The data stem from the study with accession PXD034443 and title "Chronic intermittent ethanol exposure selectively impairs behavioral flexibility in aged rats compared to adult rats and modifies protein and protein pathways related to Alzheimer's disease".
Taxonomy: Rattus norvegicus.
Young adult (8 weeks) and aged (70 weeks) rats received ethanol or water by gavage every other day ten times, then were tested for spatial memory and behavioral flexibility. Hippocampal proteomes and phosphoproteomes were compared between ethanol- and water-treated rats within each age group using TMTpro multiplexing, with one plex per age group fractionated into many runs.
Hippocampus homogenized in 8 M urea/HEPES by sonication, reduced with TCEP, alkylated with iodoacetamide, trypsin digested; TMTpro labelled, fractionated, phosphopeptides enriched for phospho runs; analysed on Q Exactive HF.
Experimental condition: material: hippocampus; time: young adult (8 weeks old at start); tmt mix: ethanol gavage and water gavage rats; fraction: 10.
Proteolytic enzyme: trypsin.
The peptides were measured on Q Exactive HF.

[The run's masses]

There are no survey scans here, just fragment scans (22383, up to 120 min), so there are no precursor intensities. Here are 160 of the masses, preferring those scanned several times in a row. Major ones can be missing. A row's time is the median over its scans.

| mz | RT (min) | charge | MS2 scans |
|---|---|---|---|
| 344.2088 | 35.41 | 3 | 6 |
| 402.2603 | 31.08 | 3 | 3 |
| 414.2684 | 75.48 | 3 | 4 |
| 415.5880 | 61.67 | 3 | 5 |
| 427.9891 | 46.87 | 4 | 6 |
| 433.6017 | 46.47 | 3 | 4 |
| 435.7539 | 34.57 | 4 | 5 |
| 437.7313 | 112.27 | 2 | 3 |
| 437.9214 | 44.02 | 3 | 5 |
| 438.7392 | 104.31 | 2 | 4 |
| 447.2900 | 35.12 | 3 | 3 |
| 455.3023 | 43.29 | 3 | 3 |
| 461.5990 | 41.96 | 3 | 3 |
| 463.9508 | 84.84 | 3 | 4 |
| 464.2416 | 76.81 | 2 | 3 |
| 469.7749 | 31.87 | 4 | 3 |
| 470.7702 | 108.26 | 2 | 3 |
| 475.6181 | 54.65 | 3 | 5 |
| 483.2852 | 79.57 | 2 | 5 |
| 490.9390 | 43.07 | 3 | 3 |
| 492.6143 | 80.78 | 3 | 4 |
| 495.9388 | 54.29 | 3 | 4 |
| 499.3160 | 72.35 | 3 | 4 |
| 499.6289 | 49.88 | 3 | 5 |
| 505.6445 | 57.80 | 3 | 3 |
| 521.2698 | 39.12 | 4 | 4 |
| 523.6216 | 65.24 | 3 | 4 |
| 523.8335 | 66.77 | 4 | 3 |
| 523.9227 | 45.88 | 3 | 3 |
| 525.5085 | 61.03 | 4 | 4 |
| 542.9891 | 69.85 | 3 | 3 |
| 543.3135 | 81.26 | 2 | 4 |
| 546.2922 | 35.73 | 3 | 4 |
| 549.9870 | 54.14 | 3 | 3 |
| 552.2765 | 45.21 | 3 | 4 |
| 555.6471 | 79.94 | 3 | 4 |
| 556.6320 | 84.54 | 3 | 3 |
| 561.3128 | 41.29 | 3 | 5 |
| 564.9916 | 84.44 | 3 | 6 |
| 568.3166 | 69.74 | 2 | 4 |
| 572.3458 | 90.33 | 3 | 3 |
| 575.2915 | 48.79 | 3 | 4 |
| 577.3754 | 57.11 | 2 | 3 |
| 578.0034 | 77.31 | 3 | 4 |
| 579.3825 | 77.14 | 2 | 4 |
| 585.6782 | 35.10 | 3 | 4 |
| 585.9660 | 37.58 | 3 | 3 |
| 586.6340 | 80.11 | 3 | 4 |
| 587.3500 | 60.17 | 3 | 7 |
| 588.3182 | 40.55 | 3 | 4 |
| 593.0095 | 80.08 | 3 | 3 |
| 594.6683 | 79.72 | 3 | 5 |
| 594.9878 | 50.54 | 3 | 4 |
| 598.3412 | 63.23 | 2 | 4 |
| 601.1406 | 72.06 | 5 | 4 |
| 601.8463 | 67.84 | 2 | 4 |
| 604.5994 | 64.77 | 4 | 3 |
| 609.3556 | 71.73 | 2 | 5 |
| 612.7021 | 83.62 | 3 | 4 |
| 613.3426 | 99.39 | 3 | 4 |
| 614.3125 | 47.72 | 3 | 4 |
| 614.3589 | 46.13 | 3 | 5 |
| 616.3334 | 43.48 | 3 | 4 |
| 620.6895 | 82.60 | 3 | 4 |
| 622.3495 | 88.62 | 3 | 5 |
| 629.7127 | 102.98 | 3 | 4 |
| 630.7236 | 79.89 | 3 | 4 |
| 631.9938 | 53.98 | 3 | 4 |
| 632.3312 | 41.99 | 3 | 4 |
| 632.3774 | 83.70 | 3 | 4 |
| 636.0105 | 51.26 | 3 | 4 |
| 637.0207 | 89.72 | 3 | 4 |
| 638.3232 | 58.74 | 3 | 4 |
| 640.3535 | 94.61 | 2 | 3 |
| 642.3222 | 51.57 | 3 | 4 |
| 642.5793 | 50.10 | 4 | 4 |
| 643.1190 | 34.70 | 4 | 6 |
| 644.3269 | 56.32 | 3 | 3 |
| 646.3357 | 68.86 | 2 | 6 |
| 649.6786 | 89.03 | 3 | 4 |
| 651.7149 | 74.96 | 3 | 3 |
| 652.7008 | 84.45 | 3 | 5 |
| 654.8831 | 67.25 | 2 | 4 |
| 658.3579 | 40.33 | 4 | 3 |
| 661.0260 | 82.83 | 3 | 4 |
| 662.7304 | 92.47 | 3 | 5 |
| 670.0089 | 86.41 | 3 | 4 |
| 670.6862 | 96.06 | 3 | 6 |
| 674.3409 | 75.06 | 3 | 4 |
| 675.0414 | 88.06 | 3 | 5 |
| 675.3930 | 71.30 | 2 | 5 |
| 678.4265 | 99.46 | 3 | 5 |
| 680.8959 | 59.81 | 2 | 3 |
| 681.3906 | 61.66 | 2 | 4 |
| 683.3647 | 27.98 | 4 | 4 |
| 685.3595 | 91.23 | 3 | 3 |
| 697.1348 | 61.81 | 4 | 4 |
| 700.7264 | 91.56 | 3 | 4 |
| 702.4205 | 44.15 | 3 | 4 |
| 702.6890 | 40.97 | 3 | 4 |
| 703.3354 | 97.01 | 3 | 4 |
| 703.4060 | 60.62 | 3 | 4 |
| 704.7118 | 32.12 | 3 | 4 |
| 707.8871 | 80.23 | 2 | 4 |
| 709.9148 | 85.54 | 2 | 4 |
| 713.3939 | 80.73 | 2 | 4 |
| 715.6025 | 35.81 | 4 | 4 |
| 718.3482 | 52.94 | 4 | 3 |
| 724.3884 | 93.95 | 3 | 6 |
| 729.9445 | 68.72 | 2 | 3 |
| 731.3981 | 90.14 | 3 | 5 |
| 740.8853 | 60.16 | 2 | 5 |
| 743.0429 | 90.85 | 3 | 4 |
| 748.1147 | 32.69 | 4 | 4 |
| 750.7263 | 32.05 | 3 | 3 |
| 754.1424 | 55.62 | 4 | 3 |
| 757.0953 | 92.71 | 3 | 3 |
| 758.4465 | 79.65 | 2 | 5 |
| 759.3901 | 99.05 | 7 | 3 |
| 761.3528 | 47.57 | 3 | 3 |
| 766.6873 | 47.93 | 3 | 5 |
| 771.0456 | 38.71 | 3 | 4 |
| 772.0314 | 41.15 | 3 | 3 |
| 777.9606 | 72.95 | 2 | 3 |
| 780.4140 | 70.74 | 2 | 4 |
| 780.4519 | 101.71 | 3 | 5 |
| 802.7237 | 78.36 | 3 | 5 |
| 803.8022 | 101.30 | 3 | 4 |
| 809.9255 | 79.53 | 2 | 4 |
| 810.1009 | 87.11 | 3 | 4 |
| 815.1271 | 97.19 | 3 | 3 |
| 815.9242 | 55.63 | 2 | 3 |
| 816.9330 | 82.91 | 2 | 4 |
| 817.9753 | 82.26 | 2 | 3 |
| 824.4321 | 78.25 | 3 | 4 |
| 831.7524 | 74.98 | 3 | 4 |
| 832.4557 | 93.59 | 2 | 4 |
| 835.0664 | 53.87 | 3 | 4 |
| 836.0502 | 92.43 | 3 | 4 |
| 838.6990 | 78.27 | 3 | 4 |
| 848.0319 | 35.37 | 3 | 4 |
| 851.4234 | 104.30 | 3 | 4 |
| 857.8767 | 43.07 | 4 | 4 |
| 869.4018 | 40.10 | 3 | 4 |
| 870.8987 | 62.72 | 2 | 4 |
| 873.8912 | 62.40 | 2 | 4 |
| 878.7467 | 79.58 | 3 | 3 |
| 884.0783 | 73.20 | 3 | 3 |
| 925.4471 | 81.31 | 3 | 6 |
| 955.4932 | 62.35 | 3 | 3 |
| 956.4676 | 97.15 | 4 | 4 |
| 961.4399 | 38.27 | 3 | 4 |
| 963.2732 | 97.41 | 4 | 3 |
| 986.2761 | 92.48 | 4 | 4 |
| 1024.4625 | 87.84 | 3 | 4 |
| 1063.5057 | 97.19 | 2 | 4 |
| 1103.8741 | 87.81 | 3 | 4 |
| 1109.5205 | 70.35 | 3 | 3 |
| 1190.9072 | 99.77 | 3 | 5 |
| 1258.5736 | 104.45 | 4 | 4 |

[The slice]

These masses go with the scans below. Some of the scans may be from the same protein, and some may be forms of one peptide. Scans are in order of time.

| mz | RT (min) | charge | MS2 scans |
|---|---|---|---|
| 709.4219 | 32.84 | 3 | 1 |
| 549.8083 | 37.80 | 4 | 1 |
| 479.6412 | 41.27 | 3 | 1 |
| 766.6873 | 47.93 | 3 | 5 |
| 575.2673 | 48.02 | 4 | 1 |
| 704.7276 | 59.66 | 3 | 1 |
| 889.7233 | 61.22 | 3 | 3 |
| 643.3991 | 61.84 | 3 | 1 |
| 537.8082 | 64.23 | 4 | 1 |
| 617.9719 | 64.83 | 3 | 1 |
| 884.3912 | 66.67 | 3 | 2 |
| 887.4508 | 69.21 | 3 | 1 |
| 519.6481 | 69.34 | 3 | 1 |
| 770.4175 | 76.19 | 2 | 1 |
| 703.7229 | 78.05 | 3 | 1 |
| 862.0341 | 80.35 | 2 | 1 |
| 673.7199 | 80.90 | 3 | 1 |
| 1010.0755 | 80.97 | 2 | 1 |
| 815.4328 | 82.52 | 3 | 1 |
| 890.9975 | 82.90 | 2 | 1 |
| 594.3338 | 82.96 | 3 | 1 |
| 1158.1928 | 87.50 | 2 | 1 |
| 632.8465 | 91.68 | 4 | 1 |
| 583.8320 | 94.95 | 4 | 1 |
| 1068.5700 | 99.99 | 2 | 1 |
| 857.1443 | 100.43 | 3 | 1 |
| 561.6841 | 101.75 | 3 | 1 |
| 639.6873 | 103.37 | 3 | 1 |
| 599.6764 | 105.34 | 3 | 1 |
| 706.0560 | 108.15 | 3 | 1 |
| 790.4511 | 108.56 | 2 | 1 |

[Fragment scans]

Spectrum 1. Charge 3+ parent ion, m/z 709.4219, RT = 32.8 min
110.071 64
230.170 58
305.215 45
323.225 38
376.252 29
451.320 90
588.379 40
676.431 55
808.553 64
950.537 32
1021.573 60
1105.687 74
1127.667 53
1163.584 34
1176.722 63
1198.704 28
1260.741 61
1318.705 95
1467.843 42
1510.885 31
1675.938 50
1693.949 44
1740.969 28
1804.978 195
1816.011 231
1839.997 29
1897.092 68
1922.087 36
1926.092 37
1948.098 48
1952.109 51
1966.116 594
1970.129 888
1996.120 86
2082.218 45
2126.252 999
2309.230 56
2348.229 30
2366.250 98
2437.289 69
Fragment assignments: no ion series assigned
Best match: unidentified

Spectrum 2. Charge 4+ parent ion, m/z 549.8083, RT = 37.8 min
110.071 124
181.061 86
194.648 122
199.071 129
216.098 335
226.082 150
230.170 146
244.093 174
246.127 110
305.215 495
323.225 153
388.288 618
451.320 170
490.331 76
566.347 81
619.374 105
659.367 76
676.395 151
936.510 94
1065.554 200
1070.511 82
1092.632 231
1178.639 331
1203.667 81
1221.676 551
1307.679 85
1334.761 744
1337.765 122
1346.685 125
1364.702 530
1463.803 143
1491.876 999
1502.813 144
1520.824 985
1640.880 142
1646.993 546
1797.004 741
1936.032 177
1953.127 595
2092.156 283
Fragment assignments: 451.320 (y1 +K(+304.21)), 566.347 (y2 +D), 1092.632 (y6), 1221.676 (y7 +E), 1334.761 (y8 +I), 1463.803 (y9 +E), 1520.824 (y10 +G), 1953.127 (y11 +K(+304.21)), 244.093 (b2 +NE), 676.395 (b3 +K(+304.21)), 1203.667 (y7-H2O), 1502.813 (y10-H2O), 226.082 (b2-H2O), 659.367 (b3-NH3), 216.098 (a2), 490.331 (internal K(+304.21)G), 619.374 (internal EK(+304.21)G), 305.215 (cleaved tag)
Best match: NEK(+304.21)GEIEQERIDK(+304.21) (70%); alternatively NEK(+304.21)GEIEQERLDK(+304.21) (25%)
I/L variants: identical fragment masses.
Source protein: Plasma membrane calcium-transporting ATPase 3 (Atp2b3, Q64568) (or a close relative)

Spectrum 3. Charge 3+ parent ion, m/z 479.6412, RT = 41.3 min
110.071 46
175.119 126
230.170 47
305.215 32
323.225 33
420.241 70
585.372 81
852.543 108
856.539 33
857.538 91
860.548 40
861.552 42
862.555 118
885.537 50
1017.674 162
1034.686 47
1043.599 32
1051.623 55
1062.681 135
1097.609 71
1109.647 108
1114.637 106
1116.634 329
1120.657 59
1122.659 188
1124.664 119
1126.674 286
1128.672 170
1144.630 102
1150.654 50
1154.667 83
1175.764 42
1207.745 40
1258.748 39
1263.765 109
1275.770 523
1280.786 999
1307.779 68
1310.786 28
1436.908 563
Fragment assignments: 175.119 (y1 +R), 585.372 (y5), 1017.674 (y6 +K(+304.21)), 420.241 (b1 +(+304.21)-D), 852.543 (b2 +K(+304.21)), 1062.681 (b4 +PL), 1175.764 (b5 +I), 1034.686 (a4), 1436.908 (precursor), 305.215 (cleaved tag)
Best match: (+304.21)-DK(+304.21)PLISR (90%)
Source protein: Plasma membrane calcium-transporting ATPase 3 (Atp2b3, Q64568) (or a close relative)

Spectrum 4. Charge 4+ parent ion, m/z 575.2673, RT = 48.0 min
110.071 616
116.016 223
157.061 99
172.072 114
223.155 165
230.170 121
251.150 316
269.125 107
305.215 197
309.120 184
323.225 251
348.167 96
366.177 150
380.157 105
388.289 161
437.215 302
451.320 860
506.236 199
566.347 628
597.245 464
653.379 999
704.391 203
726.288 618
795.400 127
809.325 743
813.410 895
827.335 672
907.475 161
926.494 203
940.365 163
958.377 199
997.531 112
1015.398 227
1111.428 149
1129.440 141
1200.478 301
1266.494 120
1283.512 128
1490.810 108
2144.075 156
Fragment assignments: 451.320 (y1 +K(+304.21)), 566.347 (y2 +D), 653.379 (y3 +S), 813.410 (y4 +C(+57.02)), 926.494 (y5 +I), 997.531 (y6 +A), 251.150 (b2 +HL), 366.177 (b3 +D), 437.215 (b4 +A), 597.245 (b5 +C(+57.02)), 726.288 (b6 +E), 827.335 (b7 +T), 958.377 (b8 +M), 1015.398 (b9 +G), 1129.440 (b10 +N), 1200.478 (b11 +A), 795.400 (y4-H2O), 348.167 (b3-H2O), 809.325 (b7-H2O), 940.365 (b8-H2O), 1111.428 (b10-H2O), 1283.512 (b12-H2O), 223.155 (a2), 172.072 (internal GN), 110.071 (imm(H)), 305.215 (cleaved tag)
Best match: HLDAC(+57.02)ETMGNATAIC(+57.02)SDK(+304.21) (99%)
Source protein: Plasma membrane calcium-transporting ATPase 3 (Atp2b3, Q64568) (or a close relative)

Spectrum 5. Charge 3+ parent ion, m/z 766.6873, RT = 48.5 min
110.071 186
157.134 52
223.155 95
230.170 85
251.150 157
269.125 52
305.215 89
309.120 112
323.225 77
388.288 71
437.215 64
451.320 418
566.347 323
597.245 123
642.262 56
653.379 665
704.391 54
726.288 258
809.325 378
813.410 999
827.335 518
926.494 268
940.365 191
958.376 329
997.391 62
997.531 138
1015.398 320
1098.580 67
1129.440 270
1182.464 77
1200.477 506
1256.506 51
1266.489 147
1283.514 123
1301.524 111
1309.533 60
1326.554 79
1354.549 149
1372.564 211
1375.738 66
The same neutral mass as scan 4, at another charge. The peaks in common include scan 4's b10, b11, y1, y2, y3, y4, y5 and y6.
Fragment assignments: 451.320 (y1 +K(+304.21)), 566.347 (y2 +D), 653.379 (y3 +S), 813.410 (y4 +C(+57.02)), 926.494 (y5 +I), 997.531 (y6 +A), 1098.580 (y7 +T), 251.150 (b2 +HL), 437.215 (b4 +DA), 597.245 (b5 +C(+57.02)), 726.288 (b6 +E), 827.335 (b7 +T), 958.376 (b8 +M), 1015.398 (b9 +G), 1129.440 (b10 +N), 1200.477 (b11 +A), 1301.524 (b12 +T), 1372.564 (b13 +A), 809.325 (b7-H2O), 940.365 (b8-H2O), 997.391 (b9-H2O), 1182.464 (b11-H2O), 1283.514 (b12-H2O), 642.262 (b12-H2O²⁺), 1354.549 (b13-H2O), 223.155 (a2), 110.071 (imm(H)), 305.215 (cleaved tag)
Best match: HLDAC(+57.02)ETMGNATAIC(+57.02)SDK(+304.21) (99%)
Source protein: Plasma membrane calcium-transporting ATPase 3 (Atp2b3, Q64568) (or a close relative)

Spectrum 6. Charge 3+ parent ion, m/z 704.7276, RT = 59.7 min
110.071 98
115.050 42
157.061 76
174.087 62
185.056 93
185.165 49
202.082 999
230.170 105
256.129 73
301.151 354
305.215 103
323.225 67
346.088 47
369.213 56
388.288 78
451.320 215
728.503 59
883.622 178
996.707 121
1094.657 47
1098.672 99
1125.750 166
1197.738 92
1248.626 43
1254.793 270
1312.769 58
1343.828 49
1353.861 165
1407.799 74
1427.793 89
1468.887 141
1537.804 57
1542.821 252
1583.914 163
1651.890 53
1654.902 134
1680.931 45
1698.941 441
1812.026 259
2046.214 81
Fragment assignments: 451.320 (y1 +K(+304.21)), 883.622 (y2 +K(+304.21)), 996.707 (y3 +I), 1125.750 (y4 +E), 1254.793 (y5 +E), 1353.861 (y6 +V), 1468.887 (y7 +D), 1583.914 (y8 +D), 1698.941 (y9 +D), 1812.026 (y10 +I), 202.082 (b2 +SN), 301.151 (b3 +V), 1680.931 (y9-H2O), 185.056 (b2-NH3), 174.087 (a2), 346.088 (internal DDD), 305.215 (cleaved tag)
Best match: SNVIDDDVEEIK(+304.21)K(+304.21) (99%)
Source protein: Signal transducing adapter molecule 2 (Stam2, Q5XHY7)

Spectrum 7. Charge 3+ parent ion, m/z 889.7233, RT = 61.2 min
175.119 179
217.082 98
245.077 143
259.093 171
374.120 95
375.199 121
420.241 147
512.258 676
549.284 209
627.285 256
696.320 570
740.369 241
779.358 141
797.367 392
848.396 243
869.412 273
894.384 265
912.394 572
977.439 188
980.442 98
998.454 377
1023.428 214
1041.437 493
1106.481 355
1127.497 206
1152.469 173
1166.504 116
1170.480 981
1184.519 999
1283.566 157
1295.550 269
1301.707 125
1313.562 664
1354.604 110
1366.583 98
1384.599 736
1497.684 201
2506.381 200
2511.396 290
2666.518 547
Fragment assignments: 175.119 (y1 +R), 375.199 (y3 +AE), 512.258 (y4 +H), 627.285 (y5 +D), 740.369 (y6 +I), 869.412 (y7 +E), 998.454 (y8 +E), 1127.497 (y9 +E), 1184.519 (y10 +G), 1313.562 (y11 +E), 1384.599 (y12 +A), 1497.684 (y13 +L), 420.241 (b1 +(+304.21)-D), 549.284 (b2 +E), 696.320 (b3 +M(+15.99)), 797.367 (b4 +T), 912.394 (b5 +D), 1041.437 (b6 +E), 1170.480 (b7 +E), 1283.566 (b8 +L), 1354.604 (b9 +A), 980.442 (y8-H2O), 1166.504 (y10-H2O), 1295.550 (y11-H2O), 1366.583 (y12-H2O), 779.358 (b4-H2O), 848.396 (b5-CH4SO), 894.384 (b5-H2O), 977.439 (b6-CH4SO), 1023.428 (b6-H2O), 1106.481 (b7-CH4SO), 1152.469 (b7-H2O), 217.082 (internal TD), 245.077 (internal DE), 259.093 (internal EE), 374.120 (internal DEE)
Best match: (+304.21)-DEM(+15.99)TDEELAEGEEEIDHAER (99%)
Source protein: Plasma membrane calcium-transporting ATPase 3 (Atp2b3, Q64568)

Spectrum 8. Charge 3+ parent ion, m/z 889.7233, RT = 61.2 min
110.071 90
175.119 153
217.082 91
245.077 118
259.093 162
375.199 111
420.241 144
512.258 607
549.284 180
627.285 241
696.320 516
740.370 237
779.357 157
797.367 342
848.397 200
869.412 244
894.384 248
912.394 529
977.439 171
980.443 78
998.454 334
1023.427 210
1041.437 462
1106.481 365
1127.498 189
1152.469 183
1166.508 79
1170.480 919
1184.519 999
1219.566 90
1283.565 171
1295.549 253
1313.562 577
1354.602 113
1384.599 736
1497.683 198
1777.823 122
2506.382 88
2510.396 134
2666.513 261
The same precursor as scan 7 and at about the same time. Recurring here: scan 7's y6, y7, y8, y9, y10, y11, y12 and y13.
Fragment assignments: 175.119 (y1 +R), 375.199 (y3 +AE), 512.258 (y4 +H), 627.285 (y5 +D), 740.370 (y6 +I), 869.412 (y7 +E), 998.454 (y8 +E), 1127.498 (y9 +E), 1184.519 (y10 +G), 1313.562 (y11 +E), 1384.599 (y12 +A), 1497.683 (y13 +L), 420.241 (b1 +(+304.21)-D), 549.284 (b2 +E), 696.320 (b3 +M(+15.99)), 797.367 (b4 +T), 912.394 (b5 +D), 1041.437 (b6 +E), 1170.480 (b7 +E), 1283.565 (b8 +L), 1354.602 (b9 +A), 980.443 (y8-H2O), 1166.508 (y10-H2O), 1295.549 (y11-H2O), 779.357 (b4-H2O), 848.397 (b5-CH4SO), 894.384 (b5-H2O), 977.439 (b6-CH4SO), 1023.427 (b6-H2O), 1106.481 (b7-CH4SO), 1152.469 (b7-H2O), 1219.566 (b8-CH4SO), 217.082 (internal TD), 245.077 (internal DE), 259.093 (internal EE), 110.071 (imm(H))
Best match: (+304.21)-DEM(+15.99)TDEELAEGEEEIDHAER (99%)
Source protein: Plasma membrane calcium-transporting ATPase 3 (Atp2b3, Q64568)

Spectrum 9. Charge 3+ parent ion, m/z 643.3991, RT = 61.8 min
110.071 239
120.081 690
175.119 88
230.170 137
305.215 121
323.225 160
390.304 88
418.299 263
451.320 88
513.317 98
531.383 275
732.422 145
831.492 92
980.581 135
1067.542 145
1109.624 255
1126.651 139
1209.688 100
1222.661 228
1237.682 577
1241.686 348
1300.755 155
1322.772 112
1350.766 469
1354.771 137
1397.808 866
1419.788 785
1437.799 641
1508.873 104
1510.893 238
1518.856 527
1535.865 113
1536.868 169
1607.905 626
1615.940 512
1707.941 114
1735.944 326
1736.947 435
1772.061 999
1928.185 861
Fragment assignments: 175.119 (y1 +R), 513.317 (y5), 1300.755 (y9), 1397.808 (y10 +P), 1510.893 (y11 +L), 418.299 (b1 +(+304.21)-I), 531.383 (b2 +L), 390.304 (a1), 1928.185 (precursor), 305.215 (cleaved tag)
Best match: (+304.21)-ILPPEK(+304.21)EGALPR (90%)
Source protein: Plasma membrane calcium-transporting ATPase 3 (Atp2b3, Q64568) (or a close relative)

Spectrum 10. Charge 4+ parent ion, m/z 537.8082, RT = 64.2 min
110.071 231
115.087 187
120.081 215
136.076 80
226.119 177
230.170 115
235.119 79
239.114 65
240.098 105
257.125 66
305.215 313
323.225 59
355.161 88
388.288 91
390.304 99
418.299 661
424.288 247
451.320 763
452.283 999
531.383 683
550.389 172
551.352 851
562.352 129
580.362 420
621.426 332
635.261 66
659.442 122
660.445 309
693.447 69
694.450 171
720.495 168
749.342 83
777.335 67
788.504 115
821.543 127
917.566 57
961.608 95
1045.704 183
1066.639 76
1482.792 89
Fragment assignments: 451.320 (y1 +K(+304.21)), 550.389 (y2 +V), 621.426 (y3 +A), 720.495 (y4 +V), 821.543 (y5 +T), 452.283 (b1 +(+304.21)-F), 551.352 (b2 +V), 424.288 (a1), 226.119 (internal PQ), 235.119 (internal PH), 239.114 (internal HT), 355.161 (internal PQE), 110.071 (imm(H)), 120.081 (imm(F)), 305.215 (cleaved tag)
Best match: (+304.21)-FVPQEMGPHTVAVK(+304.21) (99%)
Source protein: Filamin-C (Flnc, D3ZHA0)

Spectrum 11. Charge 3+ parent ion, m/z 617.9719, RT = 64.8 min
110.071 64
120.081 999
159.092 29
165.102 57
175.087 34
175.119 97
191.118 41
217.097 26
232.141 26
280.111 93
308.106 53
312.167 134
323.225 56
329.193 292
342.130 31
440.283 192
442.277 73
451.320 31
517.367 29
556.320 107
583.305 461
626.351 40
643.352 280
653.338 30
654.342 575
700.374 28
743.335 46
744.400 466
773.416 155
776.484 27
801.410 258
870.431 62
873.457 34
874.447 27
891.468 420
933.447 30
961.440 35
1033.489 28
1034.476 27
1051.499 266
Fragment assignments: 175.119 (y1 +R), 232.141 (y2 +G), 329.193 (y3 +P), 165.102 (y3²⁺), 442.277 (y4 +L), 556.320 (y5 +N), 643.352 (y6 +S), 744.400 (y7 +T), 891.468 (y8 +F), 1051.499 (y9 +C(+57.02)), 583.305 (b2 +(+304.21)-YD), 654.342 (b3 +A), 801.410 (b4 +F), 961.440 (b5 +C(+57.02)), 312.167 (y3-NH3), 873.457 (y8-H2O), 874.447 (y8-NH3), 1033.489 (y9-H2O), 1034.476 (y9-NH3), 440.283 (a1), 626.351 (a3), 773.416 (a4), 933.447 (a5), 280.111 (internal FC(+57.02)-CO), 308.106 (internal FC(+57.02)), 120.081 (imm(F))
Best match: (+304.21)-YDAFC(+57.02)FTSNLPGR (99%)
Source protein: Hyaluronan and proteoglycan link protein 4 (Hapln4, A0ABK0LGA2)

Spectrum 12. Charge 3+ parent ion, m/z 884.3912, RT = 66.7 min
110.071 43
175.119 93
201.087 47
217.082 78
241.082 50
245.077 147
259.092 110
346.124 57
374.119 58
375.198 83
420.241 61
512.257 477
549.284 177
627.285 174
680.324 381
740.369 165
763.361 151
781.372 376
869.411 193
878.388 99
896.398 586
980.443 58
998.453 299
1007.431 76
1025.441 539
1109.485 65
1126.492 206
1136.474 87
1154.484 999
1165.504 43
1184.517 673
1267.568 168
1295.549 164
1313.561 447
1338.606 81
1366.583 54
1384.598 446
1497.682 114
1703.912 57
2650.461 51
Relative to scan 7, the neutral mass is about 16.00 Da lighter. Shared peaks include that scan's y5, y6, y7, y8, y10, y11, y12 and y13. Shifted by that mass: that scan's b3 to 680.324, b4 to 781.372, b5 to 896.398, b6 to 1025.441, b7 to 1154.484.
Fragment assignments: 175.119 (y1 +R), 375.198 (y3 +AE), 512.257 (y4 +H), 627.285 (y5 +D), 740.369 (y6 +I), 869.411 (y7 +E), 998.453 (y8 +E), 1184.517 (y10 +GE), 1313.561 (y11 +E), 1384.598 (y12 +A), 1497.682 (y13 +L), 878.388 (y15²⁺ +EE), 420.241 (b1 +(+304.21)-D), 549.284 (b2 +E), 680.324 (b3 +M), 781.372 (b4 +T), 896.398 (b5 +D), 1025.441 (b6 +E), 1154.484 (b7 +E), 1267.568 (b8 +L), 1338.606 (b9 +A), 980.443 (y8-H2O), 1109.485 (y9-H2O), 1295.549 (y11-H2O), 1366.583 (y12-H2O), 763.361 (b4-H2O), 1007.431 (b6-H2O), 1136.474 (b7-H2O), 1165.504 (b18-H2O²⁺), 1126.492 (a7), 201.087 (internal AE), 217.082 (internal TD), 241.082 (internal EE-H2O), 245.077 (internal DE), 259.092 (internal EE), 346.124 (internal TDE), 374.119 (internal DEE), 110.071 (imm(H))
Best match: (+304.21)-DEMTDEELAEGEEEIDHAER (99%)
Source protein: Plasma membrane calcium-transporting ATPase 3 (Atp2b3, Q64568)

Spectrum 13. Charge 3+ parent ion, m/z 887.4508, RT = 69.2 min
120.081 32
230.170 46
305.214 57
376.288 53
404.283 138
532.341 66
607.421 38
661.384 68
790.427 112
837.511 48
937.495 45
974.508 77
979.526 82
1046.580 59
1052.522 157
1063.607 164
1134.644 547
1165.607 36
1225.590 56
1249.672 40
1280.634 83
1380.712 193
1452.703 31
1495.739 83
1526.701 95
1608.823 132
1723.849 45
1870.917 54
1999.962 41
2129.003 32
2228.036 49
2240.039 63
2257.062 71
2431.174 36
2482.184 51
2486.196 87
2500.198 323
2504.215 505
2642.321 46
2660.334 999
Fragment assignments: no ion series assigned
Best match: unknown

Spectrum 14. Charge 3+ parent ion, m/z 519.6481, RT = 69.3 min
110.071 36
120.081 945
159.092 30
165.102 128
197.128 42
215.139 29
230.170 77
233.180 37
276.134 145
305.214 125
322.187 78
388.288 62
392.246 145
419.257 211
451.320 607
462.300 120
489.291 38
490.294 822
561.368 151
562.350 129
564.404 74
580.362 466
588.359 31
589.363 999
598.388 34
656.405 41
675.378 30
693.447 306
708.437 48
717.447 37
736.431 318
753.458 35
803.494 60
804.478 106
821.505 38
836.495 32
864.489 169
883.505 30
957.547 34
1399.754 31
Fragment assignments: 451.320 (y1 +K(+304.21)), 580.362 (y2 +E), 693.447 (y3 +L), 821.505 (y4 +Q), 419.257 (b1 +(+304.21)-N), 490.294 (b2 +A), 589.363 (b3 +V), 736.431 (b4 +F), 864.489 (b5 +Q), 562.350 (y2-H2O), 803.494 (y4-H2O), 804.478 (y4-NH3), 462.300 (a2), 561.368 (a3), 708.437 (a4), 836.495 (a5), 276.134 (internal FQ), 120.081 (imm(F)), 305.214 (cleaved tag)
Best match: (+304.21)-NAVFQLEK(+304.21) (99%)
Source protein: Ubiquitin-like modifier activating enzyme 6 (Uba6, A0ABK0LTY5)

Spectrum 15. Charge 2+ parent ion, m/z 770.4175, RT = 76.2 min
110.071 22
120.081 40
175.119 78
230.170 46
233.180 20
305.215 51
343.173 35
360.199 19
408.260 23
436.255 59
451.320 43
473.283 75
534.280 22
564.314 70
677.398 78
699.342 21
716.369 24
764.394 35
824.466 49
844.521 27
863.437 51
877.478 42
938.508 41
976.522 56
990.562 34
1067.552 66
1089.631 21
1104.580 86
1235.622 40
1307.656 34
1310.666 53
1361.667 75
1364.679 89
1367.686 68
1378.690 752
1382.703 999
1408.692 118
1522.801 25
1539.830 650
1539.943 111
Fragment assignments: 175.119 (y1 +R), 360.199 (y3 +NA), 473.283 (y4 +I), 716.369 (y6 +NE), 863.437 (y7 +F), 976.522 (y8 +L), 1104.580 (y9 +Q), 436.255 (b1 +(+304.21)-M), 564.314 (b2 +Q), 677.398 (b3 +L), 824.466 (b4 +F), 938.508 (b5 +N), 1067.552 (b6 +E), 343.173 (y3-NH3), 699.342 (y6-NH3), 408.260 (a1), 1539.830 (precursor), 120.081 (imm(F)), 305.215 (cleaved tag)
Best match: (+304.21)-MQLFNEINAR (99%)
Source protein: Plasma membrane calcium-transporting ATPase 3 (Atp2b3, Q64568) (or a close relative)

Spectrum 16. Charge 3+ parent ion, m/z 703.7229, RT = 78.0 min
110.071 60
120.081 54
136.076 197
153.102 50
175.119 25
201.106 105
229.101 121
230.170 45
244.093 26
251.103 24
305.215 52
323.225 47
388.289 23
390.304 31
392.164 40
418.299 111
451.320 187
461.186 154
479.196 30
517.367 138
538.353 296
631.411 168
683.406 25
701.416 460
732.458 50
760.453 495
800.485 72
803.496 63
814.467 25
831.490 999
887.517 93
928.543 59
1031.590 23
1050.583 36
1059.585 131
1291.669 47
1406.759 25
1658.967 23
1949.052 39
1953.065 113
Fragment assignments: 451.320 (y1 +K(+304.21)), 538.353 (y2 +S), 701.416 (y3 +Y), 800.485 (y4 +V), 887.517 (y5 +S), 1050.583 (y6 +Y), 418.299 (b1 +(+304.21)-L), 517.367 (b2 +V), 631.411 (b3 +N), 760.453 (b4 +E), 831.490 (b5 +A), 928.543 (b6 +P), 1059.585 (b7 +M), 683.406 (y3-H2O), 814.467 (b5-NH3), 1291.669 (b9-H2O), 390.304 (a1), 732.458 (a4), 803.496 (a5), 1031.590 (a7), 201.106 (internal PM-CO), 229.101 (internal PM), 244.093 (internal NE), 251.103 (internal YS), 392.164 (internal PMY), 479.196 (internal PMYS), 136.076 (imm(Y)), 305.215 (cleaved tag)
Best match: (+304.21)-LVNEAPMYSVYSK(+304.21) (99%)
Source protein: Signal transducing adapter molecule 2 (Stam2, Q5XHY7)

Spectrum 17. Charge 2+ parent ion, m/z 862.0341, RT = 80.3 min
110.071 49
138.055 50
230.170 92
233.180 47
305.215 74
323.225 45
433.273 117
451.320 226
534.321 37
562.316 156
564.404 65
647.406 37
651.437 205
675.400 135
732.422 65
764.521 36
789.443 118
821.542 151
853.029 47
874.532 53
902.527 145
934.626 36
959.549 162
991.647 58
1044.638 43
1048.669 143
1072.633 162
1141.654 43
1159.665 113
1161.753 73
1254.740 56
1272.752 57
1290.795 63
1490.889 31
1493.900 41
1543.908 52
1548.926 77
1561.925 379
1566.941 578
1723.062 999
Fragment assignments: 451.320 (y1 +K(+304.21)), 564.404 (y2 +I), 651.437 (y3 +S), 764.521 (y4 +I), 821.542 (y5 +G), 934.626 (y6 +L), 991.647 (y7 +G), 1048.669 (y8 +G), 1161.753 (y9 +L), 1290.795 (y10 +E), 433.273 (b1 +(+304.21)-Q), 562.316 (b2 +E), 675.400 (b3 +L), 732.422 (b4 +G), 789.443 (b5 +G), 902.527 (b6 +L), 959.549 (b7 +G), 1072.633 (b8 +I), 1159.665 (b9 +S), 1272.752 (b10 +I), 1141.654 (b9-H2O), 1254.740 (b10-H2O), 534.321 (a2), 647.406 (a3), 874.532 (a6), 1044.638 (a8), 853.029 (precursor-H2O²⁺), 1723.062 (precursor), 305.215 (cleaved tag)
Best match: (+304.21)-QELGGLGISIK(+304.21) (99%)
Source protein: Beta-1-syntrophin (Sntb1, A6HRH8)

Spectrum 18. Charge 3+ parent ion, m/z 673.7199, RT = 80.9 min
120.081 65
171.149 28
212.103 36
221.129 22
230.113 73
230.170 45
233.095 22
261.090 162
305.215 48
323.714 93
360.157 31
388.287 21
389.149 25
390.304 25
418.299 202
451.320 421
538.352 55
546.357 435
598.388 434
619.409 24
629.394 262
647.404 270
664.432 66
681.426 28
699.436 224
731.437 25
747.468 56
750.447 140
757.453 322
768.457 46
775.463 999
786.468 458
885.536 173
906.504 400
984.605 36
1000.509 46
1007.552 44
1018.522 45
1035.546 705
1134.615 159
Fragment assignments: 451.320 (y1 +K(+304.21)), 598.388 (y2 +F), 699.436 (y3 +T), 786.468 (y4 +S), 885.536 (y5 +V), 984.605 (y6 +V), 418.299 (b1 +(+304.21)-I), 546.357 (b2 +Q), 647.404 (b3 +T), 775.463 (b4 +Q), 906.504 (b5 +M), 1035.546 (b6 +E), 1134.615 (b7 +V), 681.426 (y3-H2O), 768.457 (y4-H2O), 629.394 (b3-H2O), 757.453 (b4-H2O), 1018.522 (b6-NH3), 390.304 (a1), 619.409 (a3), 747.468 (a4), 1007.552 (a6), 212.103 (internal QT-H2O), 230.113 (internal QT), 233.095 (internal ME-CO), 261.090 (internal ME), 360.157 (internal MEV), 389.149 (internal QME), 120.081 (imm(F)), 305.215 (cleaved tag)
Best match: (+304.21)-IQTQMEVVSTFK(+304.21) (99%)
Source protein: Plasma membrane calcium-transporting ATPase 3 (Atp2b3, Q64568)

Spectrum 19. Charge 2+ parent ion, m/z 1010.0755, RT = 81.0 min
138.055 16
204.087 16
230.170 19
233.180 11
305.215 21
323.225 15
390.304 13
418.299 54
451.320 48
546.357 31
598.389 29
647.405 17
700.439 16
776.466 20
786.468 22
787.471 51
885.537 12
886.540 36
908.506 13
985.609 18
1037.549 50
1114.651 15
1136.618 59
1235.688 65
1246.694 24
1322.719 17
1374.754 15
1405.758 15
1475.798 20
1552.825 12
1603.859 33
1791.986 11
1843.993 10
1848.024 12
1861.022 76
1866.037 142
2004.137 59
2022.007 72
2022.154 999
Same neutral mass as scan 18, at another charge and at about the same time. Recurring here: that scan's b1, b2, b3, y1, y2, y4 and y5.
Fragment assignments: 451.320 (y1 +K(+304.21)), 598.389 (y2 +F), 786.468 (y4 +ST), 885.537 (y5 +V), 418.299 (b1 +(+304.21)-I), 546.357 (b2 +Q), 647.405 (b3 +T), 390.304 (a1), 305.215 (cleaved tag)
Best match: (+304.21)-IQTQMEVVSTFK(+304.21) (90%)
Source protein: Plasma membrane calcium-transporting ATPase 3 (Atp2b3, Q64568)

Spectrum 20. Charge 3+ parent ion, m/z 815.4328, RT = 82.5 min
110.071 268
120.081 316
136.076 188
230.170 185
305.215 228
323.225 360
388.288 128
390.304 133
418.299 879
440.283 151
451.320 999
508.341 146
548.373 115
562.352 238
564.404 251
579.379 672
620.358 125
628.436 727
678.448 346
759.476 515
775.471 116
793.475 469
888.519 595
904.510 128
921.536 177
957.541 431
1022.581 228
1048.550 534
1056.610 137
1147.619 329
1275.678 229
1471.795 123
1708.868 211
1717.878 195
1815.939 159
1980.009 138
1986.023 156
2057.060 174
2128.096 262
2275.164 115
Fragment assignments: 451.320 (y1 +K(+304.21)), 579.379 (y2 +Q), 678.448 (y3 +V), 793.475 (y4 +D), 921.536 (y5 +Q), 1022.581 (y6 +T), 418.299 (b1 +(+304.21)-L), 628.436 (b3 +PL), 759.476 (b4 +M), 888.519 (b5 +E), 1048.550 (b6 +C(+57.02)), 1147.619 (b7 +V), 1275.678 (b8 +Q), 562.352 (y2-NH3), 775.471 (y4-H2O), 904.510 (y5-NH3), 390.304 (a1), 305.215 (cleaved tag)
Best match: (+304.21)-LPLMEC(+57.02)VQM(+15.99)TQDVQK(+304.21) (99%)
Source protein: ATP-dependent 6-phosphofructokinase, platelet type (Pfkp, P47860)

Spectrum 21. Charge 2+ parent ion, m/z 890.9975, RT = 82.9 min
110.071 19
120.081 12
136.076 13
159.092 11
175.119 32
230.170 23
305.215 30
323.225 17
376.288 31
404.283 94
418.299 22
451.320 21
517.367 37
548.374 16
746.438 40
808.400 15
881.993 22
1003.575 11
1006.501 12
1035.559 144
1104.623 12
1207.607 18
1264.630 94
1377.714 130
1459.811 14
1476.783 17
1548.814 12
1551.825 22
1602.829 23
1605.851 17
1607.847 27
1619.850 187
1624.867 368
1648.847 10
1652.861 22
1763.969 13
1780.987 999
Fragment assignments: 175.119 (y1 +R), 1035.559 (y10), 1207.607 (y12 +GD), 1264.630 (y13 +G), 1377.714 (y14 +I), 404.283 (b1 +(+304.21)-V), 517.367 (b2 +I), 746.438 (b5 +GGD), 1003.575 (b8 +GSL), 1104.623 (b9 +T), 1459.811 (b13), 376.288 (a1), 881.993 (precursor-H2O²⁺), 1780.987 (precursor), 120.081 (imm(F)), 305.215 (cleaved tag)
Best match: (+304.21)-VIGGDGSLTGANLFR (70%); alternatively (+304.21)-VIGGDGSLTGANIFR (25%)
I/L variants: identical fragment masses.
Source protein: ATP-dependent 6-phosphofructokinase, platelet type (Pfkp, P47860) (or a close relative)

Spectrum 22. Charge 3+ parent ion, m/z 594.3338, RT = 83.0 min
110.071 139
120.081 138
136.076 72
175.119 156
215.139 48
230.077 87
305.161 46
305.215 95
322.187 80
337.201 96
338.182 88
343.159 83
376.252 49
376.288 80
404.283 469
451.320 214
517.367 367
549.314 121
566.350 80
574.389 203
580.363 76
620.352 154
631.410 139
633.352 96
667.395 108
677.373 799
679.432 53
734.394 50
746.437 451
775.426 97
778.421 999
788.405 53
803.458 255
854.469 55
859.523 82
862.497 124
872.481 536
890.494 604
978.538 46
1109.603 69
Fragment assignments: 175.119 (y1 +R), 322.187 (y2 +F), 549.314 (y4 +NL), 620.352 (y5 +A), 677.373 (y6 +G), 778.421 (y7 +T), 978.538 (y9 +SL), 404.283 (b1 +(+304.21)-V), 517.367 (b2 +I), 574.389 (b3 +G), 631.410 (b4 +G), 746.437 (b5 +D), 803.458 (b6 +G), 890.494 (b7 +S), 305.161 (y2-NH3), 872.481 (b7-H2O), 376.288 (a1), 862.497 (a7), 215.139 (internal LT), 230.077 (internal GGD), 343.159 (internal IGGD), 120.081 (imm(F)), 305.215 (cleaved tag)
Best match: (+304.21)-VIGGDGSLTGANLFR (70%); alternatively (+304.21)-VIGGDGSLTGANIFR (25%)
I/L variants: identical fragment masses.
Source protein: ATP-dependent 6-phosphofructokinase, platelet type (Pfkp, P47860) (or a close relative)

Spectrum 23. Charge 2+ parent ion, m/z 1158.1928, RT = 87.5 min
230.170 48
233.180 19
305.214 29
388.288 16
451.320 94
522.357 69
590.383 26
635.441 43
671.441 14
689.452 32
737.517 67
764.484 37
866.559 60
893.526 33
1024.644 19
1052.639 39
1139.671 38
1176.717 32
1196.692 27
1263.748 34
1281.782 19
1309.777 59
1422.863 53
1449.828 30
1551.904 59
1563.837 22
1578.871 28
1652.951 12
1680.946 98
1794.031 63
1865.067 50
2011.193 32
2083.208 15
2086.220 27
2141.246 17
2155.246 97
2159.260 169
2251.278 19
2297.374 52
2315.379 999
Fragment assignments: 451.320 (y1 +K(+304.21)), 522.357 (y2 +A), 635.441 (y3 +L), 764.484 (y4 +E), 893.526 (y5 +E), 1176.717 (y8 +GLL), 1263.748 (y9 +S), 1449.828 (y10 +W), 1578.871 (y11 +E), 737.517 (b1 +(+304.21)-K(+304.21)), 866.559 (b2 +E), 1052.639 (b3 +W), 1139.671 (b4 +S), 1196.692 (b5 +G), 1309.777 (b6 +L), 1422.863 (b7 +L), 1551.904 (b8 +E), 1680.946 (b9 +E), 1794.031 (b10 +L), 1865.067 (b11 +A), 1024.644 (a3), 1281.782 (a6), 1652.951 (a9), 2315.379 (precursor), 305.214 (cleaved tag)
Best match: (+304.21)-K(+304.21)EWSGLLEELAK(+304.21) (99%)
Source protein: ATP-dependent 6-phosphofructokinase, platelet type (Pfkp, P47860)

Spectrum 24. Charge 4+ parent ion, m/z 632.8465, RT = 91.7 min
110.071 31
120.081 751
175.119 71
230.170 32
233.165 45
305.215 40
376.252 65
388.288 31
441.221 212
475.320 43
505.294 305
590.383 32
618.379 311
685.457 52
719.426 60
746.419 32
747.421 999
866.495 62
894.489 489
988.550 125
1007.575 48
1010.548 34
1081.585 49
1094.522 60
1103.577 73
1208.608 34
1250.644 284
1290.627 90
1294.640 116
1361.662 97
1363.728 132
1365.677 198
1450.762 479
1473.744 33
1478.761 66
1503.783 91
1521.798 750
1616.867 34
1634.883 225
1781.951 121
Fragment assignments: 175.119 (y1 +R), 441.221 (y3 +HE), 988.550 (y5 +K(+304.21)D), 1103.577 (y6 +D), 1250.644 (y7 +F), 1363.728 (y8 +I), 1450.762 (y9 +S), 1521.798 (y10 +A), 1634.883 (y11 +L), 1781.951 (y12 +F), 376.252 (b1 +(+304.21)-A), 505.294 (b2 +E), 618.379 (b3 +L), 747.421 (b4 +E), 894.489 (b5 +F), 1007.575 (b6 +L), 1503.783 (y10-H2O), 1616.867 (y11-H2O), 590.383 (a3), 719.426 (a4), 866.495 (a5), 110.071 (imm(H)), 120.081 (imm(F)), 305.215 (cleaved tag)
Best match: (+304.21)-AELEFLASIFDK(+304.21)DHER (99%)
Source protein: Ubiquitin-conjugating enzyme E2 Q2 (Ube2q2l, A6JZZ5)

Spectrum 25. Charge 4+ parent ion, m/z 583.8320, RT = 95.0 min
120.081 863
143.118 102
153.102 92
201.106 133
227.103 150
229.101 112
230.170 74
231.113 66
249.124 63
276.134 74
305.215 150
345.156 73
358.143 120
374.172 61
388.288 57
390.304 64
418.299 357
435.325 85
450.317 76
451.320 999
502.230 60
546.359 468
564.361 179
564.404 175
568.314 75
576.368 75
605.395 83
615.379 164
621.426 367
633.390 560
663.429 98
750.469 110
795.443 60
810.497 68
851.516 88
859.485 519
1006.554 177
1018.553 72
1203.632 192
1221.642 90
Fragment assignments: 451.320 (y1 +K(+304.21)), 564.404 (y2 +L), 621.426 (y3 +G), 750.469 (y4 +E), 851.516 (y5 +T), 418.299 (b1 +(+304.21)-L), 546.359 (b2 +Q), 633.390 (b3 +S), 859.485 (b5 +PE), 1006.554 (b6 +F), 1221.642 (b8 +QS), 615.379 (b3-H2O), 1203.632 (b8-H2O), 390.304 (a1), 605.395 (a3), 227.103 (internal PE), 231.113 (internal FT-H2O), 249.124 (internal FT), 276.134 (internal FQ), 374.172 (internal PEF), 502.230 (internal PEFQ), 120.081 (imm(F)), 305.215 (cleaved tag)
Best match: (+304.21)-LQSPEFQSLFTEGLK(+304.21) (99%)
Source protein: CCA tRNA nucleotidyltransferase 1, mitochondrial (Trnt1, Q4VBH2)

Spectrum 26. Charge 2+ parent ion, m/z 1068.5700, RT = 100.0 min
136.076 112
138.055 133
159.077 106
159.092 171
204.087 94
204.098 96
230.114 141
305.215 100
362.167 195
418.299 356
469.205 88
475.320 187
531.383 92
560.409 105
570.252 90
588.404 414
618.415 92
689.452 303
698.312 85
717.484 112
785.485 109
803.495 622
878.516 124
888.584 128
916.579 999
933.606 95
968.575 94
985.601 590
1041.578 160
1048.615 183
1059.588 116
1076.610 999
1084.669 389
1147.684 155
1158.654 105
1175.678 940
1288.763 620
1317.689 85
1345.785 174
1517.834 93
Fragment assignments: 204.098 (y2 +AN), 362.167 (y4 +TG), 418.299 (b1 +(+304.21)-L), 475.320 (b2 +G), 588.404 (b3 +I), 689.452 (b4 +T), 803.495 (b5 +N), 916.579 (b6 +L), 1076.610 (b7 +C(+57.02)), 1175.678 (b8 +V), 1288.763 (b9 +I), 1345.785 (b10 +G), 1517.834 (b12 +GD), 785.485 (b5-H2O), 1059.588 (b7-NH3), 1158.654 (b8-NH3), 560.409 (a3), 888.584 (a6), 1048.615 (a7), 1147.684 (a8), 159.077 (internal TG), 230.114 (internal TGA), 305.215 (cleaved tag)
Best match: (+304.21)-LGITNLC(+57.02)VIGGDGSLTGAN (99%)
Source protein: ATP-dependent 6-phosphofructokinase, platelet type (Pfkp, P47860)

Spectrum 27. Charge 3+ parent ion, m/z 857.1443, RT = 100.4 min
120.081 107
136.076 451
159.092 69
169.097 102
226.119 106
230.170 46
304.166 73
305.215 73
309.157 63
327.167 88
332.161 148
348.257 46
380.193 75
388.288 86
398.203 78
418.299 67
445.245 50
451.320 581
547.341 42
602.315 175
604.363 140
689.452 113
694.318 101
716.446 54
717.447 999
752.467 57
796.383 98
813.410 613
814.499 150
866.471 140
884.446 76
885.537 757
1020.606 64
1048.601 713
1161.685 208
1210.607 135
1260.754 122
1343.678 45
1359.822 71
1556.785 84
Fragment assignments: 451.320 (y1 +K(+304.21)), 602.315 (y2 +C(+47.98)), 813.410 (y4 +PN), 884.446 (y5 +A), 1210.607 (y8 +PQT), 418.299 (b1 +(+304.21)-L), 547.341 (b2 +E), 604.363 (b3 +G), 717.447 (b4 +I), 814.499 (b5 +P), 885.537 (b6 +A), 1048.601 (b7 +Y), 1161.685 (b8 +I), 1260.754 (b9 +V), 1359.822 (b10 +V), 796.383 (y4-NH3), 689.452 (a4), 1020.606 (a7), 169.097 (internal PA), 226.119 (internal PQ), 309.157 (internal PQT-H2O), 327.167 (internal PQT), 332.161 (internal PAY), 398.203 (internal PQTA), 445.245 (internal IPAY), 136.076 (imm(Y)), 305.215 (cleaved tag)
Best match: (+304.21)-LEGIPAYIVVPQTAPNC(+47.98)K(+304.21) (90%)
Source protein: Serine racemase (Srr, Q76EQ0)

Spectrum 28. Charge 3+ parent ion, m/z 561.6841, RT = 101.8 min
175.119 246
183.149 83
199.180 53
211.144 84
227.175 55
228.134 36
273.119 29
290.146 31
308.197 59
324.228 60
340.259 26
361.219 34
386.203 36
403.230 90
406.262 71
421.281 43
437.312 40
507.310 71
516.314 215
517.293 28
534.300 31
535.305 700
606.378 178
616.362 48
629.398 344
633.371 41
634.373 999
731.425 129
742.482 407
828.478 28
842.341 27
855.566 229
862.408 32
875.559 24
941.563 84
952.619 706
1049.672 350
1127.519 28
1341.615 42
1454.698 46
Fragment assignments: 175.119 (y1 +R), 290.146 (y2 +D), 403.230 (y3 +L), 516.314 (y4 +I), 629.398 (y5 +L), 742.482 (y6 +L), 855.566 (y7 +L), 952.619 (y8 +P), 1049.672 (y9 +P), 406.262 (b1 +(+304.21)-T), 535.305 (b2 +E), 634.373 (b3 +V), 731.425 (b4 +P), 828.478 (b5 +P), 941.563 (b6 +L), 273.119 (y2-NH3), 386.203 (y3-NH3), 517.293 (b2-H2O), 616.362 (b3-H2O), 507.310 (a2), 606.378 (a3), 183.149 (internal PL-CO), 199.180 (internal LL-CO), 211.144 (internal PL), 227.175 (internal LL), 308.197 (internal PPL), 324.228 (internal PLL), 340.259 (internal LLL), 421.281 (internal PPLL), 437.312 (internal PLLL)
Best match: (+304.21)-TEVPPLLLILDR (99%)
Source protein: Vacuolar protein sorting-associated protein 45 (Vps45, O08700)

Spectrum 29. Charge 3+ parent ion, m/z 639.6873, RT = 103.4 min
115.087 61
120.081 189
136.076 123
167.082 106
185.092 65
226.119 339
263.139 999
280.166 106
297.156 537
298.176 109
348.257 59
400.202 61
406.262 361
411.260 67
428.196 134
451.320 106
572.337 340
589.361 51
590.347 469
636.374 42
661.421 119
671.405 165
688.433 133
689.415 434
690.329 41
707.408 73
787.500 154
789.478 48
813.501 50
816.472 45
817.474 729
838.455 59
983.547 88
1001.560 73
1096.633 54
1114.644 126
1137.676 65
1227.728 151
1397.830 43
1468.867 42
Fragment assignments: 263.139 (y2 +PF), 690.329 (y6), 406.262 (b1 +(+304.21)-T), 590.347 (b3 +PS), 689.415 (b4 +V), 817.474 (b5 +Q), 1001.560 (b7 +PS), 1114.644 (b8 +L), 1227.728 (b9 +L), 572.337 (b3-H2O), 671.405 (b4-H2O), 983.547 (b7-H2O), 1096.633 (b8-H2O), 661.421 (a4), 789.478 (a5), 167.082 (internal PS-H2O), 185.092 (internal PS), 226.119 (internal QP), 280.166 (internal PSL-H2O), 297.156 (internal PQA), 298.176 (internal PSL), 411.260 (internal PSLL), 428.196 (internal PQAM), 636.374 (internal PSLLPQ), 120.081 (imm(F))
Best match: (+304.21)-TPSVQPSLLPQAMPF (99%)
Source protein: Nucleoporin 214 (Nup214, D4ACK1)

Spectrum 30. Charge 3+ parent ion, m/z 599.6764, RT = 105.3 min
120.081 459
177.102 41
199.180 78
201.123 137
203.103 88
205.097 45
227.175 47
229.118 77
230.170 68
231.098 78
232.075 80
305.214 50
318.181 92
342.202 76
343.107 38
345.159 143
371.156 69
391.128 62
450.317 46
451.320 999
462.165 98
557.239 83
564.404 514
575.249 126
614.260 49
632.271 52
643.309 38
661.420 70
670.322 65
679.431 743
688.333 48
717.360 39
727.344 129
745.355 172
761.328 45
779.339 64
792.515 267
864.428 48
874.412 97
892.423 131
Fragment assignments: 451.320 (y1 +K(+304.21)), 564.404 (y2 +L), 679.431 (y3 +D), 792.515 (y4 +L), 231.098 (b2 +TE), 391.128 (b3 +C(+57.02)), 462.165 (b4 +A), 575.249 (b5 +L), 688.333 (b6 +L), 745.355 (b7 +G), 892.423 (b8 +F), 661.420 (y3-H2O), 557.239 (b5-H2O), 670.322 (b6-H2O), 727.344 (b7-H2O), 874.412 (b8-H2O), 203.103 (a2), 717.360 (a7), 864.428 (a8), 177.102 (internal GF-CO), 199.180 (internal LL-CO), 201.123 (internal LD-CO), 205.097 (internal GF), 227.175 (internal LL), 229.118 (internal LD), 232.075 (internal C(+57.02)A), 318.181 (internal LGF), 342.202 (internal LLD), 345.159 (internal C(+57.02)AL), 120.081 (imm(F)), 305.214 (cleaved tag)
Best match: TEC(+57.02)ALLGFLLDLK(+304.21) (70%); alternatively TEC(+57.02)ALLGFILDLK(+304.21) (25%)
I/L variants: identical fragment masses.
Source protein: Plasma membrane calcium-transporting ATPase 3 (Atp2b3, Q64568) (or a close relative)

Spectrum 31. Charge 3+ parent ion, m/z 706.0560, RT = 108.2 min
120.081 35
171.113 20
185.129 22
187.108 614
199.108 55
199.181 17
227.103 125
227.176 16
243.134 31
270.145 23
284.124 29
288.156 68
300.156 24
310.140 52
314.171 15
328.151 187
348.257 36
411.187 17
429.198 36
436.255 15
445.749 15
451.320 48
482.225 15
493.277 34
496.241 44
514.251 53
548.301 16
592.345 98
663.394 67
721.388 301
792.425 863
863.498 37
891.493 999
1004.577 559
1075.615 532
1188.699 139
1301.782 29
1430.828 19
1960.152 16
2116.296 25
Fragment assignments: 187.108 (y2 +PA), 288.156 (y3 +T), 514.251 (y5 +PE), 436.255 (b1 +(+304.21)-M), 493.277 (b2 +G), 592.345 (b3 +V), 721.388 (b4 +E), 792.425 (b5 +A), 891.493 (b6 +V), 1004.577 (b7 +L), 1075.615 (b8 +A), 1188.699 (b9 +L), 1301.782 (b10 +L), 1430.828 (b11 +E), 270.145 (y3-H2O), 496.241 (y5-H2O), 863.498 (a6), 171.113 (internal AV), 185.129 (internal LA), 199.108 (internal TP), 199.181 (internal LL-CO), 227.103 (internal PE), 227.176 (internal LL), 243.134 (internal LE), 300.156 (internal VEA), 310.140 (internal TPE-H2O), 314.171 (internal LEA), 328.151 (internal TPE), 429.198 (internal TPET)
Best match: (+304.21)-MGVEAVLALLEATPETPA (99%)
Source protein: ATP-dependent 6-phosphofructokinase, platelet type (Pfkp, P47860)

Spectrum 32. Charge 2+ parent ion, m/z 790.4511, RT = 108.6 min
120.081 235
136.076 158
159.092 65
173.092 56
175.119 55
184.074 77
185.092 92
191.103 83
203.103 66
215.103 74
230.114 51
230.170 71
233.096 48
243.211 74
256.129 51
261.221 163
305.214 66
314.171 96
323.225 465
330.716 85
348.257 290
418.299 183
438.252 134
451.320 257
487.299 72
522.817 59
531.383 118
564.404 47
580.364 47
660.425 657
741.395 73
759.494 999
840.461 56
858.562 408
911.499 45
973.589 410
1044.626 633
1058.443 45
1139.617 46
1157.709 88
Fragment assignments: 191.103 (y2 +TA), 418.299 (b1 +(+304.21)-I), 531.383 (b2 +I), 660.425 (b3 +E), 759.494 (b4 +V), 858.562 (b5 +V), 973.589 (b6 +D), 1044.626 (b7 +A), 1157.709 (b8 +I), 173.092 (y2-H2O), 185.092 (internal TT-H2O), 203.103 (internal TT), 215.103 (internal VD), 233.096 (internal MT), 314.171 (internal VVD), 305.214 (cleaved tag)
Best match: (+304.21)-IIEVVDAIMTTA (99%)
Source protein: ATP-dependent 6-phosphofructokinase, platelet type (Pfkp, P47860)

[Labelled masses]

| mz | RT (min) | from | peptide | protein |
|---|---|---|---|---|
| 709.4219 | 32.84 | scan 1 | unknown | - |
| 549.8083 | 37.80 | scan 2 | NEK(+304.21)GEIEQERIDK(+304.21) (I or L uncertain) | Atp2b3 (or a close relative) |
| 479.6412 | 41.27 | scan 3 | (+304.21)-DK(+304.21)PLISR | Atp2b3 (or a close relative) |
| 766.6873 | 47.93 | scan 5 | HLDAC(+57.02)ETMGNATAIC(+57.02)SDK(+304.21) | Atp2b3 (or a close relative) |
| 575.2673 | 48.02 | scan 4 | HLDAC(+57.02)ETMGNATAIC(+57.02)SDK(+304.21) | Atp2b3 (or a close relative) |
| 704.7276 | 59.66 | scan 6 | SNVIDDDVEEIK(+304.21)K(+304.21) | Stam2 |
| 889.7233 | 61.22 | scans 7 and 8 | (+304.21)-DEM(+15.99)TDEELAEGEEEIDHAER | Atp2b3 |
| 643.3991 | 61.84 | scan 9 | (+304.21)-ILPPEK(+304.21)EGALPR | Atp2b3 (or a close relative) |
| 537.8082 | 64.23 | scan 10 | (+304.21)-FVPQEMGPHTVAVK(+304.21) | Flnc |
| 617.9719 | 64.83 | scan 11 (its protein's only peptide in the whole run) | (+304.21)-YDAFC(+57.02)FTSNLPGR | Hapln4 (rests on one peptide) |
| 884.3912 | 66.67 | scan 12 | (+304.21)-DEMTDEELAEGEEEIDHAER | Atp2b3 |
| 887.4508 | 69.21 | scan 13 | unknown | - |
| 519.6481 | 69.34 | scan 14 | (+304.21)-NAVFQLEK(+304.21) | Uba6 |
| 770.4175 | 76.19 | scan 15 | (+304.21)-MQLFNEINAR | Atp2b3 (or a close relative) |
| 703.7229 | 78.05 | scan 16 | (+304.21)-LVNEAPMYSVYSK(+304.21) | Stam2 |
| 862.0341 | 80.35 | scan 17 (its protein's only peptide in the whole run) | (+304.21)-QELGGLGISIK(+304.21) | Sntb1 (rests on one peptide) |
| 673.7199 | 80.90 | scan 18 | (+304.21)-IQTQMEVVSTFK(+304.21) | Atp2b3 |
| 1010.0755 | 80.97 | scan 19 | (+304.21)-IQTQMEVVSTFK(+304.21) | Atp2b3 |
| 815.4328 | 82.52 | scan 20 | (+304.21)-LPLMEC(+57.02)VQM(+15.99)TQDVQK(+304.21) | Pfkp |
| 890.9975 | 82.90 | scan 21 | (+304.21)-VIGGDGSLTGANLFR (I or L uncertain) | Pfkp (or a close relative) |
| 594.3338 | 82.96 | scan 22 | (+304.21)-VIGGDGSLTGANLFR (I or L uncertain) | Pfkp (or a close relative) |
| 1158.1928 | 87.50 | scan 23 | (+304.21)-K(+304.21)EWSGLLEELAK(+304.21) | Pfkp |
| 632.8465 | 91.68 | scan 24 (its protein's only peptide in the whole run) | (+304.21)-AELEFLASIFDK(+304.21)DHER | Ube2q2l (rests on one peptide) |
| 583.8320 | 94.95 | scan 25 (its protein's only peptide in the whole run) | (+304.21)-LQSPEFQSLFTEGLK(+304.21) | Trnt1 (rests on one peptide) |
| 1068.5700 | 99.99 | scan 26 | (+304.21)-LGITNLC(+57.02)VIGGDGSLTGAN | Pfkp |
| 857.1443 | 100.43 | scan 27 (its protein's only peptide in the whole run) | (+304.21)-LEGIPAYIVVPQTAPNC(+47.98)K(+304.21) | Srr (rests on one peptide) |
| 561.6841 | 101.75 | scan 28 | (+304.21)-TEVPPLLLILDR | Vps45 |
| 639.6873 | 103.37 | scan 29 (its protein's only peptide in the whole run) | (+304.21)-TPSVQPSLLPQAMPF | Nup214 (rests on one peptide) |
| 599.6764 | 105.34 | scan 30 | TEC(+57.02)ALLGFLLDLK(+304.21) (I or L uncertain) | Atp2b3 (or a close relative) |
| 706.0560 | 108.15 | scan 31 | (+304.21)-MGVEAVLALLEATPETPA | Pfkp |
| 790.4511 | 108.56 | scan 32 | (+304.21)-IIEVVDAIMTTA | Pfkp |

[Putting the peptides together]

- Scans 2, 3, 4, 5, 7, 8, 9, 12, 15, 18, 19 and 30: 8 peptides of Plasma membrane calcium-transporting ATPase 3 (Atp2b3, Q64568). These scans cover residues 457-474, 526-537, 543-555, 742-754, 917-923, 979-988, 1076-1095 and 1111-1122 of its 1258 residues. 6 of the peptides could also come from a close relative.
- Scans 6 and 16: 2 peptides of Signal transducing adapter molecule 2 (Stam2, Q5XHY7). These scans cover residues 272-284 and 364-376 of its 523 residues.
- Scans 20, 21, 22, 23, 26, 31 and 32: 6 peptides of ATP-dependent 6-phosphofructokinase, platelet type (Pfkp, P47860). These scans cover residues 117-150, 194-205, 325-342 and 355-369 of its 788 residues. 1 of the peptides could also come from a close relative.